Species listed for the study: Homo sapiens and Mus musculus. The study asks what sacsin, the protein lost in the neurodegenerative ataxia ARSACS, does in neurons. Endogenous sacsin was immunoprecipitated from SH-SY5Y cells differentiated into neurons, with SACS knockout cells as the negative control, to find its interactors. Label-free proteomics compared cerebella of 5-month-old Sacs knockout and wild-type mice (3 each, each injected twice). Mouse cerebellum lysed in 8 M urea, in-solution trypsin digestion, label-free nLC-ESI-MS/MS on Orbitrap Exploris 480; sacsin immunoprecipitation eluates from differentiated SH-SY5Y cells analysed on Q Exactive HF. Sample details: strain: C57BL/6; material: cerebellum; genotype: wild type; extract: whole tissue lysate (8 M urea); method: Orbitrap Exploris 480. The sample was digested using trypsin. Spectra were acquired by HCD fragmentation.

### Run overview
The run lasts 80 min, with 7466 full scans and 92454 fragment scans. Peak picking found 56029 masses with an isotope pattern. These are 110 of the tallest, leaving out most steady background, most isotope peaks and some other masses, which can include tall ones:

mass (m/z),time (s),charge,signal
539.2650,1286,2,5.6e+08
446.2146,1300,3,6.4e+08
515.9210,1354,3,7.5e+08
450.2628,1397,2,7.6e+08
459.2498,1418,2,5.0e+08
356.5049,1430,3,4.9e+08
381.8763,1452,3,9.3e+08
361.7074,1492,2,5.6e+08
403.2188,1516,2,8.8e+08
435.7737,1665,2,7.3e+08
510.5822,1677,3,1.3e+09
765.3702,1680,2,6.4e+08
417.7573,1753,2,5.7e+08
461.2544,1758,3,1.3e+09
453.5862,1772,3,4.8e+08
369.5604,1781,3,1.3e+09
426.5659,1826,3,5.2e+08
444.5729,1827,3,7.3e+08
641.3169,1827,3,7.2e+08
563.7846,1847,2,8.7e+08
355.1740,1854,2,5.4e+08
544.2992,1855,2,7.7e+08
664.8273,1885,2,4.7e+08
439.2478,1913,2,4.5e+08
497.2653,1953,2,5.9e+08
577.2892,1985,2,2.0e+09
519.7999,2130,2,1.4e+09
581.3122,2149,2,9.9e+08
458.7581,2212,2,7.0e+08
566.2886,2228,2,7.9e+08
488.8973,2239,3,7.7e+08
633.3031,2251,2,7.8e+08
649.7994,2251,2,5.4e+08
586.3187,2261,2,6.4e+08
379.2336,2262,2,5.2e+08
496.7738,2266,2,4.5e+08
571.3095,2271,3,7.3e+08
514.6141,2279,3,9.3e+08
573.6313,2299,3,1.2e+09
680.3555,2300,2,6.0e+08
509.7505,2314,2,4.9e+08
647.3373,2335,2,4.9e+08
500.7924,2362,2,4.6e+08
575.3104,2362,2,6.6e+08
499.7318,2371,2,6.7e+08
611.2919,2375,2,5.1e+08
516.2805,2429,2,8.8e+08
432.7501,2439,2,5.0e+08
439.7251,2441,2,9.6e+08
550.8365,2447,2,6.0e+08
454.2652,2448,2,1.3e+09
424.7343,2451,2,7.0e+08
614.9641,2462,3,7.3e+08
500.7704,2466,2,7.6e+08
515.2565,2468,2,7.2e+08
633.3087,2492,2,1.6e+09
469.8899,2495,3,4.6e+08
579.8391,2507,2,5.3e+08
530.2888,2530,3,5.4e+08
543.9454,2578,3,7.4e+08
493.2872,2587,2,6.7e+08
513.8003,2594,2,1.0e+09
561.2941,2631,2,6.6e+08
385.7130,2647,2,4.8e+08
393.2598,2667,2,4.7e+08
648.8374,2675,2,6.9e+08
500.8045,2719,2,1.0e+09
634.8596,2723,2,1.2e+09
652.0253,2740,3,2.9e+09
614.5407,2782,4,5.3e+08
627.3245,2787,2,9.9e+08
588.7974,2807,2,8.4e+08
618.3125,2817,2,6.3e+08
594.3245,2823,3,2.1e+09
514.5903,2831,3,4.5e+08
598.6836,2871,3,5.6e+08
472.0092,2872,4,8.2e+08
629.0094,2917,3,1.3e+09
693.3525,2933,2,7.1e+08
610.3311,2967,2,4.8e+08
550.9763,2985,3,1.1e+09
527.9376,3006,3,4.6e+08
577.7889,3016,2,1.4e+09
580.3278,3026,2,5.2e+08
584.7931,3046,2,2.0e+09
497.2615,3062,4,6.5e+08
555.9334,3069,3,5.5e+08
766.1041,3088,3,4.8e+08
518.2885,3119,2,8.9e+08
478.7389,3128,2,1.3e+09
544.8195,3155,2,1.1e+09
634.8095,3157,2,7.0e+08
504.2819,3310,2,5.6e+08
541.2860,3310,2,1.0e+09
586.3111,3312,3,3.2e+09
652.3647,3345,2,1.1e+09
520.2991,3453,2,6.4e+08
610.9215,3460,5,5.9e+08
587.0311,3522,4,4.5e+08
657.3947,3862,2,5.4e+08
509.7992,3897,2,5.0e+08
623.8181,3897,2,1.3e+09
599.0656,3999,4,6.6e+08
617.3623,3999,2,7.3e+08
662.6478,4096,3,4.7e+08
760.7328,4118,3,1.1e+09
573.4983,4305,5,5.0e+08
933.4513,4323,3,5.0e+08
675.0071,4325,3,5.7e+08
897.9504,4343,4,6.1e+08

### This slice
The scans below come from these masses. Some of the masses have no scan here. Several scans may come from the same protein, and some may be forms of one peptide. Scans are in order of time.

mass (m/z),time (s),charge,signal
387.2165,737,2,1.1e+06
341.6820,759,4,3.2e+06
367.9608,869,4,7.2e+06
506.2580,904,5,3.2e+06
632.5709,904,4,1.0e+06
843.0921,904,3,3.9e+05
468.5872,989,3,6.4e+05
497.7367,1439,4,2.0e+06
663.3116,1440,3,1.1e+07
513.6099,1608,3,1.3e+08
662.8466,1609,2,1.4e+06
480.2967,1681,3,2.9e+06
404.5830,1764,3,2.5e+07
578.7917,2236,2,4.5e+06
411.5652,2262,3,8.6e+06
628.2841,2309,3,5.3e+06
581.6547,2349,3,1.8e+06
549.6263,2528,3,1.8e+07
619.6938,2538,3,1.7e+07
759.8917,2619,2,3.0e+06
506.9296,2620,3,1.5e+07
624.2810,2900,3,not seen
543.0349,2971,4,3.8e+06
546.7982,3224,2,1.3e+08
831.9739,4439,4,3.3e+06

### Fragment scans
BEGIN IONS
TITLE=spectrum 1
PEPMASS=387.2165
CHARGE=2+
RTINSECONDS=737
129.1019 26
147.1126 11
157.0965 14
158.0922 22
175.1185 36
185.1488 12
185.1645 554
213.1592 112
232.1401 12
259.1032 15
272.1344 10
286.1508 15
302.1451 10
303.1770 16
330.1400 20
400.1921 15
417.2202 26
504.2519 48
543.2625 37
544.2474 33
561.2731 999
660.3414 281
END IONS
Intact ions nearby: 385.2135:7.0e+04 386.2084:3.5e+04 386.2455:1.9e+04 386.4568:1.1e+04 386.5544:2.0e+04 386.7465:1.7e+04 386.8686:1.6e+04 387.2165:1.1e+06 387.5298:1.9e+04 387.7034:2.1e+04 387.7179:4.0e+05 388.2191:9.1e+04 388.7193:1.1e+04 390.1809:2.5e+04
Annotated peaks: y1 +R = 175.12, y2 +G = 232.14, y3 +A = 303.18, y4 +N = 417.22, y5 +S = 504.25, y6 +G = 561.27, y7 +V = 660.34, b2 +IV = 213.16, y1-NH3 = 158.09, y3-NH3 = 286.15, y4-NH3 = 400.19, y6-H2O = 543.26, y6-NH3 = 544.25, y6-H2O²⁺ = 272.13, a2 = 185.16, int(VG-CO) = 129.10, int(VG) = 157.10, int(GSN) = 259.10, int(GSNA) = 330.14
Interpretation: IVGSNAGR (prob. 99%)

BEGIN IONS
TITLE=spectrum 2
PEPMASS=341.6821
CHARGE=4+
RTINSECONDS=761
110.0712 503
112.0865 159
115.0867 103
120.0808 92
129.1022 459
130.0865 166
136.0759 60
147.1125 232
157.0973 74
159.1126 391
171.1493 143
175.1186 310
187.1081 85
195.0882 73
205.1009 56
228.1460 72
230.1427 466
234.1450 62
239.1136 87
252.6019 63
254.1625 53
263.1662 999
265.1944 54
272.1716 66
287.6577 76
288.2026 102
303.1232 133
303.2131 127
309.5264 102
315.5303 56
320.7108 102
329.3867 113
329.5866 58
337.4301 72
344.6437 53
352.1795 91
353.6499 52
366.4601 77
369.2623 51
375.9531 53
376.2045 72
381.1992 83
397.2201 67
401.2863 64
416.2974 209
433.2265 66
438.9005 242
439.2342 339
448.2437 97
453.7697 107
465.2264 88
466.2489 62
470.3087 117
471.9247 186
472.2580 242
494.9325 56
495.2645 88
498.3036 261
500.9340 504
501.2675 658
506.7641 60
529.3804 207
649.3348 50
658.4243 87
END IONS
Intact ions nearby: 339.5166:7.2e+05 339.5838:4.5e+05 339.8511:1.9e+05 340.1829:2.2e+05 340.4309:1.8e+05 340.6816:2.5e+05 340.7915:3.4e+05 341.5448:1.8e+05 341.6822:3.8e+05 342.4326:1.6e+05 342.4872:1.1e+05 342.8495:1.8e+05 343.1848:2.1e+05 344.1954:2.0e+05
Annotated peaks: y1 +K = 147.11, y2 +R = 303.21, y3 +I = 416.30, y4 +L = 529.38, y4²⁺ = 265.19, y5 +E = 658.42, b2 +TH = 239.11, b5²⁺ +HND = 303.12, b6²⁺ +T = 353.65, y1-H2O = 129.10, y1-NH3 = 130.09, y5-H2O²⁺ = 320.71, b6-H2O²⁺ = 344.64, Imm-H = 110.07, Imm-R-NH3 = 112.09
Interpretation: THHNDTELIRK (prob. 99%)

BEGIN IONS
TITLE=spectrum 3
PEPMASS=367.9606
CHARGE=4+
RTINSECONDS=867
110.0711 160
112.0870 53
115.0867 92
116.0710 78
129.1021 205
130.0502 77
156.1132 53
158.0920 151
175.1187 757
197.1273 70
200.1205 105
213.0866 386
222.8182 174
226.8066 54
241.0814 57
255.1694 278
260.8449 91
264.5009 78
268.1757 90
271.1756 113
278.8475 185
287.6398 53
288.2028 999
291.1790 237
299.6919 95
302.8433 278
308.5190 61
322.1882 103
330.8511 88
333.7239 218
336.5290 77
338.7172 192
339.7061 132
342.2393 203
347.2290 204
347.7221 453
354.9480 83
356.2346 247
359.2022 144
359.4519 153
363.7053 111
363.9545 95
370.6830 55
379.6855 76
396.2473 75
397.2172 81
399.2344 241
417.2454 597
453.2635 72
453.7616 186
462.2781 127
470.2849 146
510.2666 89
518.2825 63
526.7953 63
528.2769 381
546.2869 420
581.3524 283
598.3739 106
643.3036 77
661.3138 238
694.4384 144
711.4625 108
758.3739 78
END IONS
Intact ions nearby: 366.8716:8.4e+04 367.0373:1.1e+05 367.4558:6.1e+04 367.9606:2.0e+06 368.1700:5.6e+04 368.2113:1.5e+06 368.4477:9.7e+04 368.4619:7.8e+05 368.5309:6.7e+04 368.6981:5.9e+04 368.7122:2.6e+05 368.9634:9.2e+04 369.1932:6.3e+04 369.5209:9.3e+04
Annotated peaks: y1 +R = 175.12, y2 +I = 288.20, y3 +E = 417.25, y4 +E = 546.29, b8²⁺ = 462.28, b8³⁺ = 308.52, b9²⁺ +E = 526.80, y1-NH3 = 158.09, y2-NH3 = 271.18, y3-H2O = 399.23, y3-H2O²⁺ = 200.12, y4-H2O = 528.28, b8-NH3²⁺ = 453.76, b9-NH3²⁺ = 518.28, prec-NH3⁴⁺ = 363.71, Imm-R-NH3 = 112.09, prec-NH3⁴⁺ isotope = 363.95
Interpretation: RRIEGLTPEEIR (prob. 80%)

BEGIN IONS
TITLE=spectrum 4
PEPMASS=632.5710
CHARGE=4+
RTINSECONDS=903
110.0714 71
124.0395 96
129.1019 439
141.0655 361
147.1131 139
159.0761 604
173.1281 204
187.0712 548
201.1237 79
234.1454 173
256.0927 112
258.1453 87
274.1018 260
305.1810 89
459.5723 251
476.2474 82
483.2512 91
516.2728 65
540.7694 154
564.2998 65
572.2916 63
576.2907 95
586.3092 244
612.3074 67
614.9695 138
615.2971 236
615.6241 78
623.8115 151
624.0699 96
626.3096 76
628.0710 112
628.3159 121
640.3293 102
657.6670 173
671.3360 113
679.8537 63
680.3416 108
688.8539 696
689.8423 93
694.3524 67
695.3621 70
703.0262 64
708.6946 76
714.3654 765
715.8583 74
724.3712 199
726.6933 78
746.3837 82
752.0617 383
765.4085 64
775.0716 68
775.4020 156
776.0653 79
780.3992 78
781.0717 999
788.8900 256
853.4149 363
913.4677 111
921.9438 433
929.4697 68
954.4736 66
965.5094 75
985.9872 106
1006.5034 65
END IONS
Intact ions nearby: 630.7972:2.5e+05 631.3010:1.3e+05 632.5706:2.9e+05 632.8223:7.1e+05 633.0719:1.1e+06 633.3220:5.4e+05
Annotated peaks: y1 +K = 147.11, y2 +S = 234.15, y3 +A = 305.18, y5 +PN = 516.27, y9 = 929.47, y12²⁺ +GHR = 640.33, y13²⁺ +P = 688.85, y13³⁺ = 459.57, y14²⁺ +A = 724.37, y14³⁺ = 483.25, y15²⁺ +E = 788.89, y16²⁺ +E = 853.41, y17²⁺ +H = 921.94, y17³⁺ = 614.97, y18²⁺ +K = 985.99, y18³⁺ = 657.67, y19³⁺ +I = 695.36, y20³⁺ +G = 714.37, y21³⁺ +L = 752.06, y21⁴⁺ = 564.30, y22³⁺ +S = 781.07, b2 +GE = 187.07, b3 +S = 274.10, b9²⁺ = 476.25, b10²⁺ +E = 540.77, b11²⁺ +A = 576.29, b19²⁺ = 1006.50, b19³⁺ = 671.34, y1-H2O = 129.10, y6-H2O = 612.31, y13-H2O²⁺ = 679.85, y13-NH3²⁺ = 680.34, y14-NH3²⁺ = 715.86, b3-H2O = 256.09, a2 = 159.08, prec-H2O⁴⁺ = 628.07, prec-NH3⁴⁺ = 628.32, int(SL-CO) = 173.13, int(SL) = 201.12, int(SLG) = 258.15, Imm-H = 110.07
Interpretation: GESLGIKHEEAPGHRPTTNPNASK (prob. 99%)

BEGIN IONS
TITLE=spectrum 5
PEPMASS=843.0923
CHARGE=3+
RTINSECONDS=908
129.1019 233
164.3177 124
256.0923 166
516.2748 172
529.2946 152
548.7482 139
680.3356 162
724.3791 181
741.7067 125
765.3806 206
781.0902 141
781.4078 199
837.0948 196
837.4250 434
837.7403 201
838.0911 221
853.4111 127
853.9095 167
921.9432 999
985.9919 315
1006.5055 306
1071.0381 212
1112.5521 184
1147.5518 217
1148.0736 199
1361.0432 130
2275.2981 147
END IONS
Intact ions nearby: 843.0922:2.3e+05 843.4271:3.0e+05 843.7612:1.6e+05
Same neutral mass as scan 4, at another charge and at about the same time. Recurring here: scan 4's b19²⁺, y5, y14²⁺, y16²⁺, y17²⁺ and y18²⁺.
Annotated peaks: y5 = 516.27, y14²⁺ = 724.38, y16²⁺ +EE = 853.41, y17²⁺ +H = 921.94, y18²⁺ +K = 985.99, y20²⁺ +GI = 1071.04, b19²⁺ = 1006.51, b22²⁺ +PNA = 1147.55, y1-H2O = 129.10, y13-NH3²⁺ = 680.34, b3-H2O = 256.09, prec-H2O³⁺ = 837.09, prec-NH3³⁺ = 837.43, y16²⁺ isotope = 853.91
Interpretation: GESLGIKHEEAPGHRPTTNPNASK (prob. 90%)

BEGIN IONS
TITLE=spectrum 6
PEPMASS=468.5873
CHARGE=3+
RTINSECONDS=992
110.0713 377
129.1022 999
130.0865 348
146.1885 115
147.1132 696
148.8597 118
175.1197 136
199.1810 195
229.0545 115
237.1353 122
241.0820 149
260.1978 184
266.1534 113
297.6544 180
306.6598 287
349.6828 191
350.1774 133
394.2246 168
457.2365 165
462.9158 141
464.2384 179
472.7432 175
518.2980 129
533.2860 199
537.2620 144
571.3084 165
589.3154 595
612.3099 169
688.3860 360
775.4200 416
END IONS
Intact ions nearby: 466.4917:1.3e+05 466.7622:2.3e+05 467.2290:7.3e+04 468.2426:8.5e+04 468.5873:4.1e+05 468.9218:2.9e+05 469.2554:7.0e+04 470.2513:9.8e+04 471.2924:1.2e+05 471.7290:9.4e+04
Annotated peaks: y1 +K = 147.11, y2 +L = 260.20, y5 +EEA = 589.32, y6 +V = 688.39, y7 +S = 775.42, b8²⁺ = 472.74, b9²⁺ +E = 537.26, y1-H2O = 129.10, y1-NH3 = 130.09, y5-H2O = 571.31, b5-NH3 = 612.31, b5-NH3²⁺ = 306.66, b6-H2O²⁺ = 349.68, b6-NH3²⁺ = 350.18, b8-NH3²⁺ = 464.24, prec-NH3³⁺ = 462.92
Interpretation: KRESQSVEEALK (prob. 99%)

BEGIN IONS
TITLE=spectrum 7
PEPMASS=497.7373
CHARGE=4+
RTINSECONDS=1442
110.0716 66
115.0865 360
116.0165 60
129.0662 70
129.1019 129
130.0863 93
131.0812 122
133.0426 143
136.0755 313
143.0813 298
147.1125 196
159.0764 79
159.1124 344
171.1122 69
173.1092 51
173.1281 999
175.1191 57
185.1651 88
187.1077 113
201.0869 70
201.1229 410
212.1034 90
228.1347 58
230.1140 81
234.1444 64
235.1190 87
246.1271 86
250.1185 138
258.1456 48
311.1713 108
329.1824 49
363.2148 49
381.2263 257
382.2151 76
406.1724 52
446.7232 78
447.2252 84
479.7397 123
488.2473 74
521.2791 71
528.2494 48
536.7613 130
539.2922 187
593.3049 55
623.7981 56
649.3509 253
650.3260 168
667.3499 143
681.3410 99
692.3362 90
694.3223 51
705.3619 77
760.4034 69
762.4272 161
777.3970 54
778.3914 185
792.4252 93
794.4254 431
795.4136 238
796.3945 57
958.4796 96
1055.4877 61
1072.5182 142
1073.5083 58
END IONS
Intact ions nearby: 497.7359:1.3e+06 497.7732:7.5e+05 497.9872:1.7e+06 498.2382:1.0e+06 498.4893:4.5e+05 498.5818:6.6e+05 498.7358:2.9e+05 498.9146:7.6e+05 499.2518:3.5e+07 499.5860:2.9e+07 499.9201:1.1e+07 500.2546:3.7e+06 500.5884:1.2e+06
Annotated peaks: y1 +K = 147.11, y3 +PH = 381.23, y5 +GT = 539.29, y6 +Q = 667.35, y7 +Q = 795.41, y8 +Y = 958.48, y8²⁺ = 479.74, y9 +N = 1072.52, y9²⁺ = 536.76, y10²⁺ +I = 593.30, b2 +AA = 143.08, b3 +S = 230.11, b4 +V = 329.18, y1-H2O = 129.10, y1-NH3 = 130.09, y3-H2O = 363.21, y5-H2O = 521.28, y6-H2O = 649.35, y6-NH3 = 650.33, y7-H2O = 777.40, y7-NH3 = 778.39, y9-NH3 = 1055.49, y9-NH3²⁺ = 528.25, b3-H2O = 212.10, b4-H2O = 311.17, b5-H2O = 382.22, a2 = 115.09, int(AS-CO) = 131.08, int(AS) = 159.08, int(SV-CO) = 159.11, int(VA) = 171.11, int(SV) = 187.11, int(AE) = 201.09, int(IN) = 228.13, int(PH) = 235.12, int(ASV) = 258.15, int(NYQ) = 406.17, Imm-H = 110.07, Imm-C(cam) = 133.04, Imm-Y = 136.08
Interpretation: AASVAENC(cam)INYQQGTPHK (prob. 99%)

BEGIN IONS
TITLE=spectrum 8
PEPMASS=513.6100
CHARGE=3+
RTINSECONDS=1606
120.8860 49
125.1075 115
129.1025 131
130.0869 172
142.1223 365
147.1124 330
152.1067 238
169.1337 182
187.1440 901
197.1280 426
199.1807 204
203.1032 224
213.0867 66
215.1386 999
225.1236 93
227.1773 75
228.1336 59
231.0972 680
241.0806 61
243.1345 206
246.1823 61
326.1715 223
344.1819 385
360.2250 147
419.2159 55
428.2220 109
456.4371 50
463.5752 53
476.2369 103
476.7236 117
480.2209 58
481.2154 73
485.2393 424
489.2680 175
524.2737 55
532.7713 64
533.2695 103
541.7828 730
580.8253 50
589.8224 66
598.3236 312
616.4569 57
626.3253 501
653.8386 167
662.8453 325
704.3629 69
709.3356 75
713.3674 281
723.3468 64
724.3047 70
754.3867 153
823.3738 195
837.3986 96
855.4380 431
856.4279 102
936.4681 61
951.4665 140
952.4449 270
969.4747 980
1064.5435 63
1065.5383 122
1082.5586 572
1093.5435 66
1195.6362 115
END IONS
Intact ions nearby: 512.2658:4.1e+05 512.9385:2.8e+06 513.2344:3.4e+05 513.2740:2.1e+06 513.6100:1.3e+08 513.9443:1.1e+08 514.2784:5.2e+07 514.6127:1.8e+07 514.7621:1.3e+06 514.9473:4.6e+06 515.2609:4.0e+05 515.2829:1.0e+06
Annotated peaks: y1 +K = 147.11, y2 +V = 246.18, y3 +N = 360.23, y4 +E = 489.27, y5 +H = 626.33, y6 +Q = 754.39, y7 +T = 855.44, y7²⁺ = 428.22, y8 +N = 969.47, y8²⁺ = 485.24, y9 +I = 1082.56, y9²⁺ = 541.78, y10 +I = 1195.64, y10²⁺ = 598.32, y11²⁺ +E = 662.85, y12²⁺ +T = 713.37, b2 +LT = 215.14, b3 +E = 344.18, y1-H2O = 129.10, y1-NH3 = 130.09, y7-H2O²⁺ = 419.22, y8-H2O = 951.47, y8-NH3 = 952.44, y8-H2O²⁺ = 476.24, y8-NH3²⁺ = 476.72, y9-H2O = 1064.54, y9-NH3 = 1065.54, y9-H2O²⁺ = 532.77, y9-NH3²⁺ = 533.27, y11-H2O²⁺ = 653.84, y12-H2O²⁺ = 704.36, b2-H2O = 197.13, b3-H2O = 326.17, a2 = 187.14, int(II-CO) = 199.18, int(TE-CO) = 203.10, int(TE-H2O) = 213.09, int(EI-H2O) = 225.12, int(II) = 227.18, int(IN) = 228.13, int(TE) = 231.10, int(EI) = 243.13, int(HENV) = 480.22, int(NTQH) = 481.22
Interpretation: LTEIINTQHENVK (prob. 99%)

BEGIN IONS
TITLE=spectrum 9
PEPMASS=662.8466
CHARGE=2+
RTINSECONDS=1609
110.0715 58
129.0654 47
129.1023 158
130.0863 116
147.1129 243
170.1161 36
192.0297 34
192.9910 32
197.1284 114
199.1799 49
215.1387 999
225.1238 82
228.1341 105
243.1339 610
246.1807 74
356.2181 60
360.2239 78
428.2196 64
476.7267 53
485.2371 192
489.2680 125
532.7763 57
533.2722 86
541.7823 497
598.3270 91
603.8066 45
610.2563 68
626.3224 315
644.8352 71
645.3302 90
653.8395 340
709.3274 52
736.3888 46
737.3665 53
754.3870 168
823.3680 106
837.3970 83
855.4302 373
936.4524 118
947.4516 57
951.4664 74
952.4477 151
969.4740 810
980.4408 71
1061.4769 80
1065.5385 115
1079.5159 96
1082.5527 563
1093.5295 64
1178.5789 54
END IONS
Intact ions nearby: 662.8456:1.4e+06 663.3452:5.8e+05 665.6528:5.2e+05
Against scan 8, this peptide measures about 214.13 Da lighter. Shared peaks include scan 8's y6, y7, y7²⁺, y8, y8²⁺, y9, y9²⁺ and y10²⁺.
Annotated peaks: y1 +K = 147.11, y2 +V = 246.18, y3 +N = 360.22, y4 +E = 489.27, y5 +H = 626.32, y6 +Q = 754.39, y7 +T = 855.43, y7²⁺ = 428.22, y8 +N = 969.47, y8²⁺ = 485.24, y9 +I = 1082.55, y9²⁺ = 541.78, y10²⁺ +I = 598.33, b2 +EI = 243.13, b3 +I = 356.22, b9 = 1079.52, b10 +V = 1178.58, y1-H2O = 129.10, y1-NH3 = 130.09, y8-H2O = 951.47, y8-NH3 = 952.45, y8-NH3²⁺ = 476.73, y9-NH3 = 1065.54, y9-H2O²⁺ = 532.78, y9-NH3²⁺ = 533.27, b2-H2O = 225.12, b8-H2O = 947.45, a2 = 215.14, prec-H2O²⁺ = 653.84, int(IN) = 228.13, Imm-H = 110.07
Interpretation: EIINTQHENVK (prob. 99%)

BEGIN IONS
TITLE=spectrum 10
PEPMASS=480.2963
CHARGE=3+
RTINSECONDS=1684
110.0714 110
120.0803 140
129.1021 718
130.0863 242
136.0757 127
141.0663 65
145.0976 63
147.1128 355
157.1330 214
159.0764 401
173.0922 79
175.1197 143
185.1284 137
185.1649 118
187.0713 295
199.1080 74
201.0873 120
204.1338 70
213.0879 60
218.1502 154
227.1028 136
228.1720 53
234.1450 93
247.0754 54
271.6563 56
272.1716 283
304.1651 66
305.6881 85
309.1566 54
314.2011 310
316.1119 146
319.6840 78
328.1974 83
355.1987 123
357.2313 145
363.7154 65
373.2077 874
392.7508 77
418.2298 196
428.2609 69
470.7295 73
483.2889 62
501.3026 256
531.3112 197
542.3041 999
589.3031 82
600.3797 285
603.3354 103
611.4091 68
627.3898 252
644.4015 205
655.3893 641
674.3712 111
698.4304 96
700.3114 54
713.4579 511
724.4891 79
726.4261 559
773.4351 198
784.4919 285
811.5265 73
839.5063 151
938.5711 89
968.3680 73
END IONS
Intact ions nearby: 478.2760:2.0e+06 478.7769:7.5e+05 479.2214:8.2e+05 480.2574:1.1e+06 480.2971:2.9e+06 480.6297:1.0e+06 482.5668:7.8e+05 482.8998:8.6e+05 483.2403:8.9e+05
Annotated peaks: y1 +K = 147.11, y3 +PE = 373.21, y4 +K = 501.30, y6 +LV = 713.46, y6²⁺ = 357.23, y7 +A = 784.49, y7²⁺ = 392.75, b4 = 428.26, b5 +N = 542.30, b5²⁺ = 271.66, b6 +L = 655.39, b6²⁺ = 328.20, b7 +A = 726.43, b7²⁺ = 363.72, b8 +L = 839.51, b9 +V = 938.57, y1-H2O = 129.10, y1-NH3 = 130.09, y3-H2O = 355.20, y4-H2O = 483.29, b6-NH3²⁺ = 319.68, a6 = 627.39, a7 = 698.43, int(LA-CO) = 157.13, int(LA) = 185.13, int(PE-CO) = 199.11, int(PE) = 227.10, int(VK) = 228.17
Interpretation: ARLSNLALVKPEK (prob. 99%)
Likely also present: DAELIAEAK/2 at m/z 480.26, with b2 = 187.07, y2 = 218.15, b3 = 316.11, y4 = 418.23, y5 = 531.31, y6 = 644.40, y7 = 773.44

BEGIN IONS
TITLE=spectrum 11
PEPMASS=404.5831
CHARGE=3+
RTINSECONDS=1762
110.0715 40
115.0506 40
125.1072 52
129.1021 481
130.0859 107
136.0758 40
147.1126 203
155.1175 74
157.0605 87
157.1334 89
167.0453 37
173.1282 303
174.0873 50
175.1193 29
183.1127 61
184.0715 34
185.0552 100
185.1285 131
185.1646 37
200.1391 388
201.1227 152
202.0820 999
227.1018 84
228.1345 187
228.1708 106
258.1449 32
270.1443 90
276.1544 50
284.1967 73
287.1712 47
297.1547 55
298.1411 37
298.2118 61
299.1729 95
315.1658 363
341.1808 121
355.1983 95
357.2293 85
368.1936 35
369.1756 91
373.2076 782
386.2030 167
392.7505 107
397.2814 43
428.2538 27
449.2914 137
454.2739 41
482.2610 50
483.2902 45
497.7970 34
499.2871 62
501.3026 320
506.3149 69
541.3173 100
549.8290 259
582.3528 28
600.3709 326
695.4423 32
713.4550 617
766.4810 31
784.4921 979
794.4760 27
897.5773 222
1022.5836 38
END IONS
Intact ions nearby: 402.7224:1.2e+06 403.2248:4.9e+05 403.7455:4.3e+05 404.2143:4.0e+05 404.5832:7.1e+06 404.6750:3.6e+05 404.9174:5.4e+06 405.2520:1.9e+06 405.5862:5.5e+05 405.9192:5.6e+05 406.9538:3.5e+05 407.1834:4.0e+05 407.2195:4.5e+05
Relative to scan 10, the neutral mass is about 227.14 Da lighter. The peaks in common include that scan's y1, y3, y4, y6, y6²⁺, y7 and y7²⁺. Moved by the same mass: scan 10's b4 to 201.12 (b2 here), b5 to 315.17 (b3 here), b6 to 428.25 (b4 here), b7 to 499.29 (b5 here).
Annotated peaks: y1 +K = 147.11, y2 +E = 276.15, y3 +P = 373.21, y4 +K = 501.30, y5 +V = 600.37, y6 +L = 713.46, y6²⁺ = 357.23, y7 +A = 784.49, y7²⁺ = 392.75, y8 +L = 897.58, y8²⁺ = 449.29, y9²⁺ +N = 506.31, y10²⁺ +S = 549.83, b2 +LS = 201.12, b3 +N = 315.17, b4 +L = 428.25, b5 +A = 499.29, y1-H2O = 129.10, y1-NH3 = 130.09, y2-H2O = 258.14, y3-H2O = 355.20, y4-H2O = 483.29, y6-H2O = 695.44, y7-H2O = 766.48, y9-NH3²⁺ = 497.80, y10-NH3²⁺ = 541.32, b2-H2O = 183.11, b3-H2O = 297.15, b3-NH3 = 298.14, b5-NH3 = 482.26, a2 = 173.13, a3 = 287.17, int(LA-CO) = 157.13, int(SN-CO) = 174.09, int(SN-H2O) = 184.07, int(LA) = 185.13, int(NL-CO) = 200.14, int(SN) = 202.08, int(PE) = 227.10, int(NL) = 228.13, int(VK) = 228.17, int(ALV) = 284.20, int(LAL) = 298.21, int(NLA) = 299.17, int(SNLA) = 386.20, int(LALV) = 397.28
Interpretation: LSNLALVKPEK (prob. 99%)

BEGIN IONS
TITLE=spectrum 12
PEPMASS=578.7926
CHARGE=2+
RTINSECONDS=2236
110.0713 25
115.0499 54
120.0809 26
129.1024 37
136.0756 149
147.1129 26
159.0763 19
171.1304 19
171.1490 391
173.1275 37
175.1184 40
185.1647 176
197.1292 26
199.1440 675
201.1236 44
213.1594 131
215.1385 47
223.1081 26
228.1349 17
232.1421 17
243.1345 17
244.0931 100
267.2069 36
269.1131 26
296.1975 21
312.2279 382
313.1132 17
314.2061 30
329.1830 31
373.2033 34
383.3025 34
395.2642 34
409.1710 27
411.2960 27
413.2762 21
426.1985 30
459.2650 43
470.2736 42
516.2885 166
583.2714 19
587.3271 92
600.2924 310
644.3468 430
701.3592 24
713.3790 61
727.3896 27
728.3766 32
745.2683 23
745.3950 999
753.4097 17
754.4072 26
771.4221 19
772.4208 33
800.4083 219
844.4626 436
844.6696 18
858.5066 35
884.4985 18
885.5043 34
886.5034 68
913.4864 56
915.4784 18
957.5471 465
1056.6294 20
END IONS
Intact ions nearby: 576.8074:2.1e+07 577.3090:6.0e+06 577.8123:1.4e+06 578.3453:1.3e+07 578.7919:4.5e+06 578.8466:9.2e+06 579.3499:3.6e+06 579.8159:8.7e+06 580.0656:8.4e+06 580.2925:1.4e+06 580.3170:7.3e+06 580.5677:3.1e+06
Annotated peaks: y1 +R = 175.12, y5 = 600.29, y6 +I = 713.38, y7 +S = 800.41, y8 +I = 913.49, b2 +GG = 115.05, b3 +E = 244.09, y5-NH3 = 583.27, b5-H2O = 426.20
Interpretation: GGEISIPCQPR (prob. 80%)

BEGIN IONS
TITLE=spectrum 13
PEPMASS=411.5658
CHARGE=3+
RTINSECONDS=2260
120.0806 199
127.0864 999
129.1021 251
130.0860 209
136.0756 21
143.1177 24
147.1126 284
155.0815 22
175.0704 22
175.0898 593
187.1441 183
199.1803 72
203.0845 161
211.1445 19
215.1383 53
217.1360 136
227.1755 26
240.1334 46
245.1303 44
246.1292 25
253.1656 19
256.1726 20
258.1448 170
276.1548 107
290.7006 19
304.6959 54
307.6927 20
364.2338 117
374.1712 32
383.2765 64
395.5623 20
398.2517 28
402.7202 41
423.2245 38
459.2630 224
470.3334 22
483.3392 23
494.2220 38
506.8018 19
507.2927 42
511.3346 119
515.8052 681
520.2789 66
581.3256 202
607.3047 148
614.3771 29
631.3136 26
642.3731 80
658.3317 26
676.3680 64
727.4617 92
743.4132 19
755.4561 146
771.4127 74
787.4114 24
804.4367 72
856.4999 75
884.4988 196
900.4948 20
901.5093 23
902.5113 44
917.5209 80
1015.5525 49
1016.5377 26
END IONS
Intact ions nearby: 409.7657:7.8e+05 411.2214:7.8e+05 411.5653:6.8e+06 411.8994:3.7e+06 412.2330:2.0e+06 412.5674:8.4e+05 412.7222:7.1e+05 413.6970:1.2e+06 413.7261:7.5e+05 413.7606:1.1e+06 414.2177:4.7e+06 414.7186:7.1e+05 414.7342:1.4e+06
Annotated peaks: y1 +K = 147.11, y2 +E = 276.15, y3 +F = 423.22, y4 +P = 520.28, y6 +RQ = 804.44, y6²⁺ = 402.72, y7 +L = 917.52, y7²⁺ = 459.26, y8²⁺ +L = 515.81, y9²⁺ +M = 581.33, b2 +AM = 203.08, y1-H2O = 129.10, y1-NH3 = 130.09, y2-H2O = 258.14, y5-NH3 = 631.31, y6-NH3 = 787.41, y7-NH3 = 900.49, y8-H2O²⁺ = 506.80, y8-NH3²⁺ = 507.29, a2 = 175.09, int(LL-CO) = 199.18, int(ML-CO) = 217.14, int(LL) = 227.18, int(ML) = 245.13, int(PFE) = 374.17, int(LLR) = 383.28, int(LRQ) = 398.25, int(LLRQ) = 511.33, Imm-F = 120.08
Interpretation: AMLLRQPFEK (prob. 99%)

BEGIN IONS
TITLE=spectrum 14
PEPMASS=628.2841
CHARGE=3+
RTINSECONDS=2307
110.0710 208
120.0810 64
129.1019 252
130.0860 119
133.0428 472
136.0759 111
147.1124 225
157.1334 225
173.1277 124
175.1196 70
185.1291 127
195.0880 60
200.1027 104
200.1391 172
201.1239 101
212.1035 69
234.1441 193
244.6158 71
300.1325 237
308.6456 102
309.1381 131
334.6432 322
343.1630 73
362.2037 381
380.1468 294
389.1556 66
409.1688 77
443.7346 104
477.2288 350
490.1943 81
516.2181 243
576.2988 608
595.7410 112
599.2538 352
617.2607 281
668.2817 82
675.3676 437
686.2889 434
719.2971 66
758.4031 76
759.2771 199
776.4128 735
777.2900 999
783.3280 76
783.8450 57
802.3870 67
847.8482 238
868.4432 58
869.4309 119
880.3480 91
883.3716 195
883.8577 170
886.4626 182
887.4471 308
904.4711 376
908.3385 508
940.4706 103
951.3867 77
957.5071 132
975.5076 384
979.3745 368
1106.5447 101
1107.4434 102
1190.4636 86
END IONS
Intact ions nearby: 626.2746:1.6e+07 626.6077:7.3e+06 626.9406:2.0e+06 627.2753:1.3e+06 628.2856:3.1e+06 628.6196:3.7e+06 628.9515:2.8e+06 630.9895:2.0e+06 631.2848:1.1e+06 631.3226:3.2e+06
Annotated peaks: y1 +K = 147.11, y2 +S = 234.14, y4 +GA = 362.20, y5 +D = 477.23, y6 +V = 576.30, y7 +V = 675.37, y8 +T = 776.41, y9 +Q = 904.47, y10 +A = 975.51, y11 +M = 1106.54, b2 +HG = 195.09, b5 +GTY = 516.22, b6 +T = 617.26, b6²⁺ = 309.14, b7 +C(cam) = 777.29, b7²⁺ = 389.16, b8 +M = 908.34, b9 +A = 979.37, b9²⁺ = 490.19, b10 +Q = 1107.44, y1-H2O = 129.10, y1-NH3 = 130.09, y8-H2O = 758.40, y9-H2O = 886.46, y9-NH3 = 887.45, y9-H2O²⁺ = 443.73, y10-H2O = 957.51, b6-H2O = 599.25, b6-H2O²⁺ = 300.13, b7-H2O = 759.28, b7-H2O²⁺ = 380.15, b11-H2O = 1190.46, b11-H2O²⁺ = 595.74, a8 = 880.35, int(TV-CO) = 173.13, int(AQ) = 200.10, int(TV) = 201.12, int(VDGA) = 343.16, Imm-H = 110.07, Imm-C(cam) = 133.04, Imm-Y = 136.08
Interpretation: HGGTYTC(cam)MAQTVVDGASK (prob. 99%)

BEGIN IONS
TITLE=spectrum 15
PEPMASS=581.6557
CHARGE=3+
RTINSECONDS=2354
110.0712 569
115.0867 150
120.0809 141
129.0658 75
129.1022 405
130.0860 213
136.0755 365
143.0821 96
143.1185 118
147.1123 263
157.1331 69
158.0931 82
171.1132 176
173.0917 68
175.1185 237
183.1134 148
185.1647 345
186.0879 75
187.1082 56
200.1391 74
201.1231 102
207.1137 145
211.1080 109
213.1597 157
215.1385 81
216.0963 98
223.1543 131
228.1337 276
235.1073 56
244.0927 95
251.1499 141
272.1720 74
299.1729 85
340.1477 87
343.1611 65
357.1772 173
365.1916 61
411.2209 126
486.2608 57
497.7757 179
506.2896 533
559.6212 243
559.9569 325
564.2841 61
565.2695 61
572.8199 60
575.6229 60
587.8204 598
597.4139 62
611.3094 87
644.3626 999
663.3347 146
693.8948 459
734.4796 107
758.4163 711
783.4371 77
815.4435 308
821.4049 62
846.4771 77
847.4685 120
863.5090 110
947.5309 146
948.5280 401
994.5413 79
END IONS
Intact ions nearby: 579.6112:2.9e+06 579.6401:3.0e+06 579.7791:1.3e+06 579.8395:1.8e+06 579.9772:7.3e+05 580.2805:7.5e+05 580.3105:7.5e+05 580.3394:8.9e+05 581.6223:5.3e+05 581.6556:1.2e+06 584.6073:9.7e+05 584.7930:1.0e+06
Annotated peaks: y1 +R = 175.12, y9²⁺ = 506.29, y10²⁺ +Y = 587.82, y11²⁺ +L = 644.36, y12²⁺ +V = 693.89, y13²⁺ +E = 758.42, y14²⁺ +N = 815.44, b2 +LN = 228.13, b3 +E = 357.18, y1-NH3 = 158.09, y9-NH3 = 994.54, y9-NH3²⁺ = 497.78, b2-NH3 = 211.11, b3-NH3 = 340.15, a2 = 200.14, int(VL-CO) = 185.16, int(VL) = 213.16, int(SQ) = 216.10, int(NE) = 244.09, int(NEV) = 343.16, Imm-Y = 136.08
Interpretation: LNEVLYPPLRSSQAR (prob. 99%)

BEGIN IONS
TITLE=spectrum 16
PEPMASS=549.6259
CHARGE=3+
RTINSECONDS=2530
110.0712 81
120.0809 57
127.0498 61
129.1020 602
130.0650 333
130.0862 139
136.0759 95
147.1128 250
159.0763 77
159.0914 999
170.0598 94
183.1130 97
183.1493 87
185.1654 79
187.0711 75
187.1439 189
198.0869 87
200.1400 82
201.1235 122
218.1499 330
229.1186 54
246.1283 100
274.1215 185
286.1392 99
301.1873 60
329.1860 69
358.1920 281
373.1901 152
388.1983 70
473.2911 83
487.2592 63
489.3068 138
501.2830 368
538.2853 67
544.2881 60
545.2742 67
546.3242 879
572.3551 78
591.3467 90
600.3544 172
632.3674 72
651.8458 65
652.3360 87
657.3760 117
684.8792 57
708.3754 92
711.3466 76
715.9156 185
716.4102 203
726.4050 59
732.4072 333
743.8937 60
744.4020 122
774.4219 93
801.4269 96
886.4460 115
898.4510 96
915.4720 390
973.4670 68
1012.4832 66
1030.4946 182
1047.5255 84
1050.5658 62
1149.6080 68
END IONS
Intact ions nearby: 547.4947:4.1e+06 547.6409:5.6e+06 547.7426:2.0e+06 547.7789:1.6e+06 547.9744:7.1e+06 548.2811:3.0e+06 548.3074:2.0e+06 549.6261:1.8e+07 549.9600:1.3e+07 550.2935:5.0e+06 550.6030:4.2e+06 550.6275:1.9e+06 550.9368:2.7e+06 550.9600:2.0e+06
Annotated peaks: y1 +K = 147.11, y2 +A = 218.15, y5 +SAI = 489.31, y6 +G = 546.32, y7 +W = 732.41, y11 = 1047.53, b3 +KVC(cam) = 388.20, b4 +I = 501.28, b5 +V = 600.35, b6 +G = 657.38, b6²⁺ = 329.19, b7 +S = 744.40, b8 +G = 801.43, b9 +N = 915.47, y1-H2O = 129.10, y1-NH3 = 130.09, y2-H2O = 200.14, y2-NH3 = 201.12, y7-NH3²⁺ = 358.19, y9-NH3 = 886.45, y10-NH3 = 973.47, y11-NH3 = 1030.49, b7-H2O = 726.41, b9-NH3 = 898.45, a4 = 473.29, a5 = 572.36, a7 = 716.41, int(SA) = 159.08, int(C(cam)I-CO) = 246.13, int(C(cam)I) = 274.12, int(VC(cam)I) = 373.19, Imm-W = 159.09
Interpretation: KVC(cam)IVGSGNWGSAIAK (prob. 99%)

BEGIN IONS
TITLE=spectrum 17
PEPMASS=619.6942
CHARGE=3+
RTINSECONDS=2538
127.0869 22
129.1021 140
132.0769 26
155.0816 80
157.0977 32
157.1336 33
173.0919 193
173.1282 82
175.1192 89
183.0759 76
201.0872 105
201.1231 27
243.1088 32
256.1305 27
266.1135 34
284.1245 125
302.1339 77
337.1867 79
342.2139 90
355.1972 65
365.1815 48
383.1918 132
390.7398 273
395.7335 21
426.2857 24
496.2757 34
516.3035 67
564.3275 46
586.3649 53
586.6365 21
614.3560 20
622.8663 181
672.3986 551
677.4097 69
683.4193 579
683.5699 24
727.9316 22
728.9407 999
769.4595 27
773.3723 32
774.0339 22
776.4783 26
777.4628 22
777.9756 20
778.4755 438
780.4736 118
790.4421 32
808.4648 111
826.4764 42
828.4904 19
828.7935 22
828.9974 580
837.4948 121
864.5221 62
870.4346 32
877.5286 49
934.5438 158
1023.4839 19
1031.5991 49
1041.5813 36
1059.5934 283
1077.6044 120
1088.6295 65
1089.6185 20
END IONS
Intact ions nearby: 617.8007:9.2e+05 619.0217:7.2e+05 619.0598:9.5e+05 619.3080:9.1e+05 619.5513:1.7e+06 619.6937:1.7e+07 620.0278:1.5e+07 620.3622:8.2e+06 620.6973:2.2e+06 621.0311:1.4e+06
Annotated peaks: y1 +R = 175.12, y6 = 586.36, y7 +P = 683.42, y7²⁺ = 342.21, y8 +P = 780.47, y8²⁺ = 390.74, y9 +G = 837.49, y10 +P = 934.54, y11 +P = 1031.60, y11²⁺ = 516.30, y12 +G = 1088.63, y13²⁺ +R = 622.87, y14²⁺ +V = 672.40, y15²⁺ +L = 728.94, y16²⁺ +V = 778.48, y17²⁺ +T = 829.00, y18²⁺ +A = 864.52, b2 +EA = 201.09, b3 +T = 302.13, b7 = 769.46, b8 +G = 826.48, b11 +PPG = 1077.60, y13-NH3²⁺ = 614.36, b2-H2O = 183.08, b3-H2O = 284.12, b4-H2O = 383.19, b5-H2O = 496.28, b8-H2O = 808.46, b11-H2O = 1059.59, a2 = 173.09, int(GP-CO) = 127.09, int(GV-CO) = 129.10, int(GP) = 155.08, int(GV) = 157.10, int(TV-CO) = 173.13, int(TV) = 201.12, int(LVRG) = 426.29
Interpretation: EATVLVRGPPGPPGGVVVR (prob. 99%)

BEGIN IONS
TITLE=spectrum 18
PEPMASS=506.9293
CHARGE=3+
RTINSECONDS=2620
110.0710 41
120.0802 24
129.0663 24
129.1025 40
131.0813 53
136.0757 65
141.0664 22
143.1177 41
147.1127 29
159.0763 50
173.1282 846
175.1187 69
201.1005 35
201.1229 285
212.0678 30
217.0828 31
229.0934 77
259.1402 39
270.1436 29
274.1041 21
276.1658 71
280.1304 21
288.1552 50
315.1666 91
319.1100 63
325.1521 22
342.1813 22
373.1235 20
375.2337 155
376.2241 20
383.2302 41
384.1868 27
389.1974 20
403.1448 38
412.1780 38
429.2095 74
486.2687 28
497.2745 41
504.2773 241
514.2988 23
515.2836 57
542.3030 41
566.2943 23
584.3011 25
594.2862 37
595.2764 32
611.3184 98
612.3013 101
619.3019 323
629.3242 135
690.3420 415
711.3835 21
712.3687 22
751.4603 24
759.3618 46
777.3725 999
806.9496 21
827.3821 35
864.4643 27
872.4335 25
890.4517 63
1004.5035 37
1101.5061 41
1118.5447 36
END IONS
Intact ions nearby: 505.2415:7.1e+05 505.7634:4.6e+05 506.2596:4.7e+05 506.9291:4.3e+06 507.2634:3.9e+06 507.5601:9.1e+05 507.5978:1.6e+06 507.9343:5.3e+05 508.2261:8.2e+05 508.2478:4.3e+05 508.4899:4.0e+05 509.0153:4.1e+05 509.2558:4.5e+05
Annotated peaks: y1 +R = 175.12, y2 +T = 276.17, y3 +V = 375.23, y4 +E = 504.28, y5 +D = 619.30, y6 +A = 690.34, y7 +S = 777.37, y8 +L = 890.45, y9 +N = 1004.50, y10 +N = 1118.54, b2 +TV = 201.12, b3 +S = 288.16, b5 +LN = 515.28, b6 +N = 629.32, y2-NH3 = 259.14, y4-H2O = 486.27, y7-H2O = 759.36, y10-NH3 = 1101.51, b3-H2O = 270.14, b4-H2O = 383.23, b5-H2O = 497.27, b6-H2O = 611.32, b6-NH3 = 612.30, a2 = 173.13, int(SA-CO) = 131.08, int(SA-H2O) = 141.07, int(SA) = 159.08, int(NN) = 229.09, int(SAD) = 274.10, int(SLN) = 315.17, int(SADE) = 403.14, int(SLNN) = 429.21
Interpretation: TVSLNNLSADEVTR (prob. 99%)

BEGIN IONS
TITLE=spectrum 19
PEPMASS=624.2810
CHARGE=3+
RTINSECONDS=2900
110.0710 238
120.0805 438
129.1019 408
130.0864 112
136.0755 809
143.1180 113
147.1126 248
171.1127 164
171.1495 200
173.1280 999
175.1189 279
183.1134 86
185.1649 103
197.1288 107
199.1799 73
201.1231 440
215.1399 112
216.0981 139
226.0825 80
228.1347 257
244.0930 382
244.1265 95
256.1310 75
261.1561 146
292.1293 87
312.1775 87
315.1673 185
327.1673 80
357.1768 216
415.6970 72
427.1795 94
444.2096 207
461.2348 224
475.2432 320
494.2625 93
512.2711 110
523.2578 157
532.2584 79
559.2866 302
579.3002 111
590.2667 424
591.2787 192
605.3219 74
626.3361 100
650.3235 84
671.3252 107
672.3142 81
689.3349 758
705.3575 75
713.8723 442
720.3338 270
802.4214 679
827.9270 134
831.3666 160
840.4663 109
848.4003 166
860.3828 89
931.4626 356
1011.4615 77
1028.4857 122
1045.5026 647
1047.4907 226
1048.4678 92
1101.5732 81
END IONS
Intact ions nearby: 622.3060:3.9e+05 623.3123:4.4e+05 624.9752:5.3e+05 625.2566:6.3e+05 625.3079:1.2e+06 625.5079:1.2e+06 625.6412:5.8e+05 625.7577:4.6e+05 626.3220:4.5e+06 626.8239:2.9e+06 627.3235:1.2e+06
Annotated peaks: y1 +K = 147.11, y2 +N = 261.16, y4 +AE = 461.23, y6 +C(cam)V = 720.33, y7 +Q = 848.40, y8 +Y = 1011.46, b2 +LN = 228.13, b6 = 672.31, b8 +GM = 860.38, y1-H2O = 129.10, y1-NH3 = 130.09, y2-NH3 = 244.13, y4-NH3 = 444.21, y7-NH3 = 831.37, y7-H2O²⁺ = 415.70, int(NLE) = 357.18, Imm-Y = 136.08
Interpretation: LNLEDSGMYQC(cam)VAENK (prob. 99%)

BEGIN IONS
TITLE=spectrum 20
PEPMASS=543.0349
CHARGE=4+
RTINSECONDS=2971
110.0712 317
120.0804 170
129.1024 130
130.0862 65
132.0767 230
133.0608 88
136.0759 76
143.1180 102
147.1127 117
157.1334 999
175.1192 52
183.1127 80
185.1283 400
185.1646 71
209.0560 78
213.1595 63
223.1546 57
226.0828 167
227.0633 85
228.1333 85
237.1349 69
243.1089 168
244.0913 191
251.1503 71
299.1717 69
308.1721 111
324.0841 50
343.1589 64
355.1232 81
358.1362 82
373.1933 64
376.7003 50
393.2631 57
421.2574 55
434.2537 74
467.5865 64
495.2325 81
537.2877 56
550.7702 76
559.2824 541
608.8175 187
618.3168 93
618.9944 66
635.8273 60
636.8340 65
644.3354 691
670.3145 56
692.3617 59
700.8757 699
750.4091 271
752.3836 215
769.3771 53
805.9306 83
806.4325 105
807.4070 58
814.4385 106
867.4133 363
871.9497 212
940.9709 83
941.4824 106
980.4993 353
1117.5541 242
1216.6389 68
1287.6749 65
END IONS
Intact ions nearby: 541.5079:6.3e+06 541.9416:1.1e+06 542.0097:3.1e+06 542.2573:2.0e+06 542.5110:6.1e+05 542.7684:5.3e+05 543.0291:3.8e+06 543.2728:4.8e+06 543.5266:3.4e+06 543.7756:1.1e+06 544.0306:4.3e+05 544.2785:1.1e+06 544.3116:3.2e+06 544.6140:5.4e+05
Annotated peaks: y1 +K = 147.11, y3 +MR = 434.25, y6 +NGF = 752.38, y6²⁺ = 376.70, y7 +D = 867.41, y8 +I = 980.50, y9 +H = 1117.55, y9²⁺ = 559.28, y9³⁺ = 373.19, y10 +V = 1216.64, y10²⁺ = 608.82, y11 +A = 1287.67, y11²⁺ = 644.34, y12²⁺ +I = 700.88, y12³⁺ = 467.59, y13²⁺ +V = 750.41, y14²⁺ +Q = 814.44, y15²⁺ +D = 871.95, b2 +AL = 185.13, b3 +N = 299.17, b6 +QDQ = 670.31, b7 +V = 769.38, y1-H2O = 129.10, y1-NH3 = 130.09, y9-NH3²⁺ = 550.77, y11-NH3²⁺ = 635.83, y12-NH3²⁺ = 692.36, y14-NH3²⁺ = 805.93, a2 = 157.13, int(VI-CO) = 185.16, int(VI) = 213.16, int(HI-CO) = 223.15, int(LN) = 228.13, int(VH) = 237.13, int(NQ) = 243.11, int(QD) = 244.09, int(HI) = 251.15, int(AVH) = 308.17, int(DQV) = 343.16, int(NQD) = 358.14, int(IAVH) = 421.26, Imm-H = 110.07, Imm-F = 120.08, y14-NH3²⁺ isotope = 806.43
Interpretation: ALNQDQVIAVHIDNGFMRK (prob. 99%)

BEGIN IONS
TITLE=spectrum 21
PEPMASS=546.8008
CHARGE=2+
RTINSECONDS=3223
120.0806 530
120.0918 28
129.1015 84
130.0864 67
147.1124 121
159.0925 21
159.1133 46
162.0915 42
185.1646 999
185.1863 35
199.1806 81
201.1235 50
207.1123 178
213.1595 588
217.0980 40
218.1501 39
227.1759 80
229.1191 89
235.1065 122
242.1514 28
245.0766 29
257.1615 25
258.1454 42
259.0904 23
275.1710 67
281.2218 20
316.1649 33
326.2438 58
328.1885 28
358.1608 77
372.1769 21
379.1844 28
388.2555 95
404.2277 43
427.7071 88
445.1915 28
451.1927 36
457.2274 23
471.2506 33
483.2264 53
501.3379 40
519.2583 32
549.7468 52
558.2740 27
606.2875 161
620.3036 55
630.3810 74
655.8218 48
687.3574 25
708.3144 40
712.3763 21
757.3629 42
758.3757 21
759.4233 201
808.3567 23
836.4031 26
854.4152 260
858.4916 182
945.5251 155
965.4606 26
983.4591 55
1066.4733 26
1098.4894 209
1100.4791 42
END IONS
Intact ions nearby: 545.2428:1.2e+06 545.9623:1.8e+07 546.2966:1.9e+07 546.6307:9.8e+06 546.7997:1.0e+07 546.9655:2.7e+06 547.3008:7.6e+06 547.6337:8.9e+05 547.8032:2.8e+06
Annotated peaks: y1 +K = 147.11, y2 +Q = 275.17, y3 +I = 388.26, y4 +I = 501.34, y5 +E = 630.38, y6 +E = 759.42, y7 +V = 858.49, y8 +S = 945.53, b2 +FS = 235.11, y1-H2O = 129.10, y1-NH3 = 130.09, y2-H2O = 257.16, y2-NH3 = 258.15, b2-H2O = 217.10, b3-H2O = 316.16, a2 = 207.11, int(VEE) = 358.16, int(EEI) = 372.18, int(SVEE) = 445.19, Imm-F = 120.08
Interpretation: FSVEEIIQK (prob. 99%)
Likely also present: VLLVIDEPHTDWAK/3 at m/z 545.96, with b2 = 213.16, y2 = 218.15, b3 = 326.24, y3 = 404.23, y4 = 519.26, y5 = 620.30, y6 = 757.36, y7 = 854.42, y8 = 983.46, y9 = 1098.49

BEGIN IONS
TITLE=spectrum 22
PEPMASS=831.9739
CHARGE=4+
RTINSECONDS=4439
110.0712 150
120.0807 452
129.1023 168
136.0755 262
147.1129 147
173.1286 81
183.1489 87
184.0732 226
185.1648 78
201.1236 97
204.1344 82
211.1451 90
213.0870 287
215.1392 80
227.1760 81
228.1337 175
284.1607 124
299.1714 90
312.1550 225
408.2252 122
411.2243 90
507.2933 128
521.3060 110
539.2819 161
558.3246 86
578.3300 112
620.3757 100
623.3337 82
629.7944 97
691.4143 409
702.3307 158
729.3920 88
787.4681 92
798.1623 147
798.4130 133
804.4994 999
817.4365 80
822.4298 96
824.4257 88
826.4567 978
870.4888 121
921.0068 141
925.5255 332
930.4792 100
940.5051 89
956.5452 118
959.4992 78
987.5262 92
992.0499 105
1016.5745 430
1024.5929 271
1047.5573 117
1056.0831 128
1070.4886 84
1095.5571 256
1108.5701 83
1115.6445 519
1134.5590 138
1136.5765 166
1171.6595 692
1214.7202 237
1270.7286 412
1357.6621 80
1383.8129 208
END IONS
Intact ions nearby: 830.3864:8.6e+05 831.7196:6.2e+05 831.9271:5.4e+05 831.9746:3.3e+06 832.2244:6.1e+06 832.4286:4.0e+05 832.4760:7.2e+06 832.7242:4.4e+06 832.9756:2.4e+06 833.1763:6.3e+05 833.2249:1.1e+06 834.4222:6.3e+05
Annotated peaks: y1 +K = 147.11, y2 +G = 204.13, y7 = 826.46, y8 +V = 925.53, y9 +V = 1024.59, y10 +F = 1171.66, y11 +V = 1270.73, y12 +L = 1383.81, y16²⁺ = 870.49, y17²⁺ +T = 921.01, y18²⁺ +A = 956.55, y19²⁺ +A = 992.05, y20²⁺ +Q = 1056.08, b2 +LP = 211.15, b5 +PNV = 521.31, b6 +V = 620.38, b7 +A = 691.41, b8 +I = 804.50, b10 +PD = 1016.57, b11 +V = 1115.64, b12 +V = 1214.72, y1-H2O = 129.10, b8-NH3 = 787.47, a2 = 183.15, int(PD) = 213.09, int(IL) = 227.18, int(VQ) = 228.13, int(VQA) = 299.17, int(PDV) = 312.16, int(PPNV) = 408.23, int(PDVV) = 411.22, int(PPNVV) = 507.29, int(PDVVQ) = 539.28, int(PPNVVA) = 578.33, int(PHQFI) = 623.33, Imm-H = 110.07, Imm-F = 120.08
Interpretation: LPPNVVAIPDVVQAATGADILVFVVPHQFIGK (prob. 99%)

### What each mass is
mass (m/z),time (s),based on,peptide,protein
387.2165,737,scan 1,IVGSNAGR,Gpd1
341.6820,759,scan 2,THHNDTELIRK,Gmps
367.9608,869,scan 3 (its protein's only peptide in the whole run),RRIEGLTPEEIR (uncertain),"Katna1, if the peptide is right (rests on one peptide)"
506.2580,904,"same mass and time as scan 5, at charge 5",GESLGIKHEEAPGHRPTTNPNASK,Csrp1
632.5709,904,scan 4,GESLGIKHEEAPGHRPTTNPNASK,Csrp1
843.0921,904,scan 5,GESLGIKHEEAPGHRPTTNPNASK,Csrp1
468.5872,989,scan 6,KRESQSVEEALK,Gmps
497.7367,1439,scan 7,AASVAENC(cam)INYQQGTPHK,Lxn
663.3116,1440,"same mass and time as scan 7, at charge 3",AASVAENC(cam)INYQQGTPHK,Lxn
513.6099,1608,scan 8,LTEIINTQHENVK,Gpd1
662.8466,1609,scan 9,EIINTQHENVK,Gpd1
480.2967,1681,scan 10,ARLSNLALVKPEK,Pdcd5
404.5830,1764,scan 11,LSNLALVKPEK,Pdcd5
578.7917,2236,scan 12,GGEISIPCQPR (uncertain),"Cntn2, if the peptide is right"
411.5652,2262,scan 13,AMLLRQPFEK,Snta1
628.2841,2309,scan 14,HGGTYTC(cam)MAQTVVDGASK,Cntn2
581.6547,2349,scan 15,LNEVLYPPLRSSQAR,Plcb3
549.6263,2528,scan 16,KVC(cam)IVGSGNWGSAIAK,Gpd1
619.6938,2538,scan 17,EATVLVRGPPGPPGGVVVR,Cntn2
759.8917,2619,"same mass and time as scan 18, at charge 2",TVSLNNLSADEVTR,Ndufa2
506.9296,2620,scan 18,TVSLNNLSADEVTR,Ndufa2
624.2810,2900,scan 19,LNLEDSGMYQC(cam)VAENK,Cntn2
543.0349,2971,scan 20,ALNQDQVIAVHIDNGFMRK,Gmps
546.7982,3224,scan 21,FSVEEIIQK,Lxn
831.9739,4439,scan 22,LPPNVVAIPDVVQAATGADILVFVVPHQFIGK,Gpd1

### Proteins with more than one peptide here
- Scans 1, 8, 9, 16 and 22: 5 peptides of Glycerol-3-phosphate dehydrogenase [NAD(+)], cytoplasmic (Gpd1, P13707). These scans cover residues 5-28, 50-62 and 69-100 of its 349 residues.
- Scans 2, 6 and 20: 3 peptides of GMP synthase [glutamine-hydrolyzing] (Gmps, Q3THK7). These scans cover residues 259-288 and 390-400 of its 693 residues.
- Scans 7 and 21: 2 peptides of Latexin (Lxn, P70202). These scans cover residues 13-30 and 56-64 of its 222 residues.
- Scans 10 and 11: 2 peptides of Programmed cell death protein 5 (Pdcd5, P56812). These scans cover residues 54-66 of its 126 residues.
- Scans 14, 17 and 19: 3 peptides of Contactin-2 (Cntn2, Q61330). These scans cover residues 387-402 and 583-619 of its 1040 residues. Scan 12 may belong here too.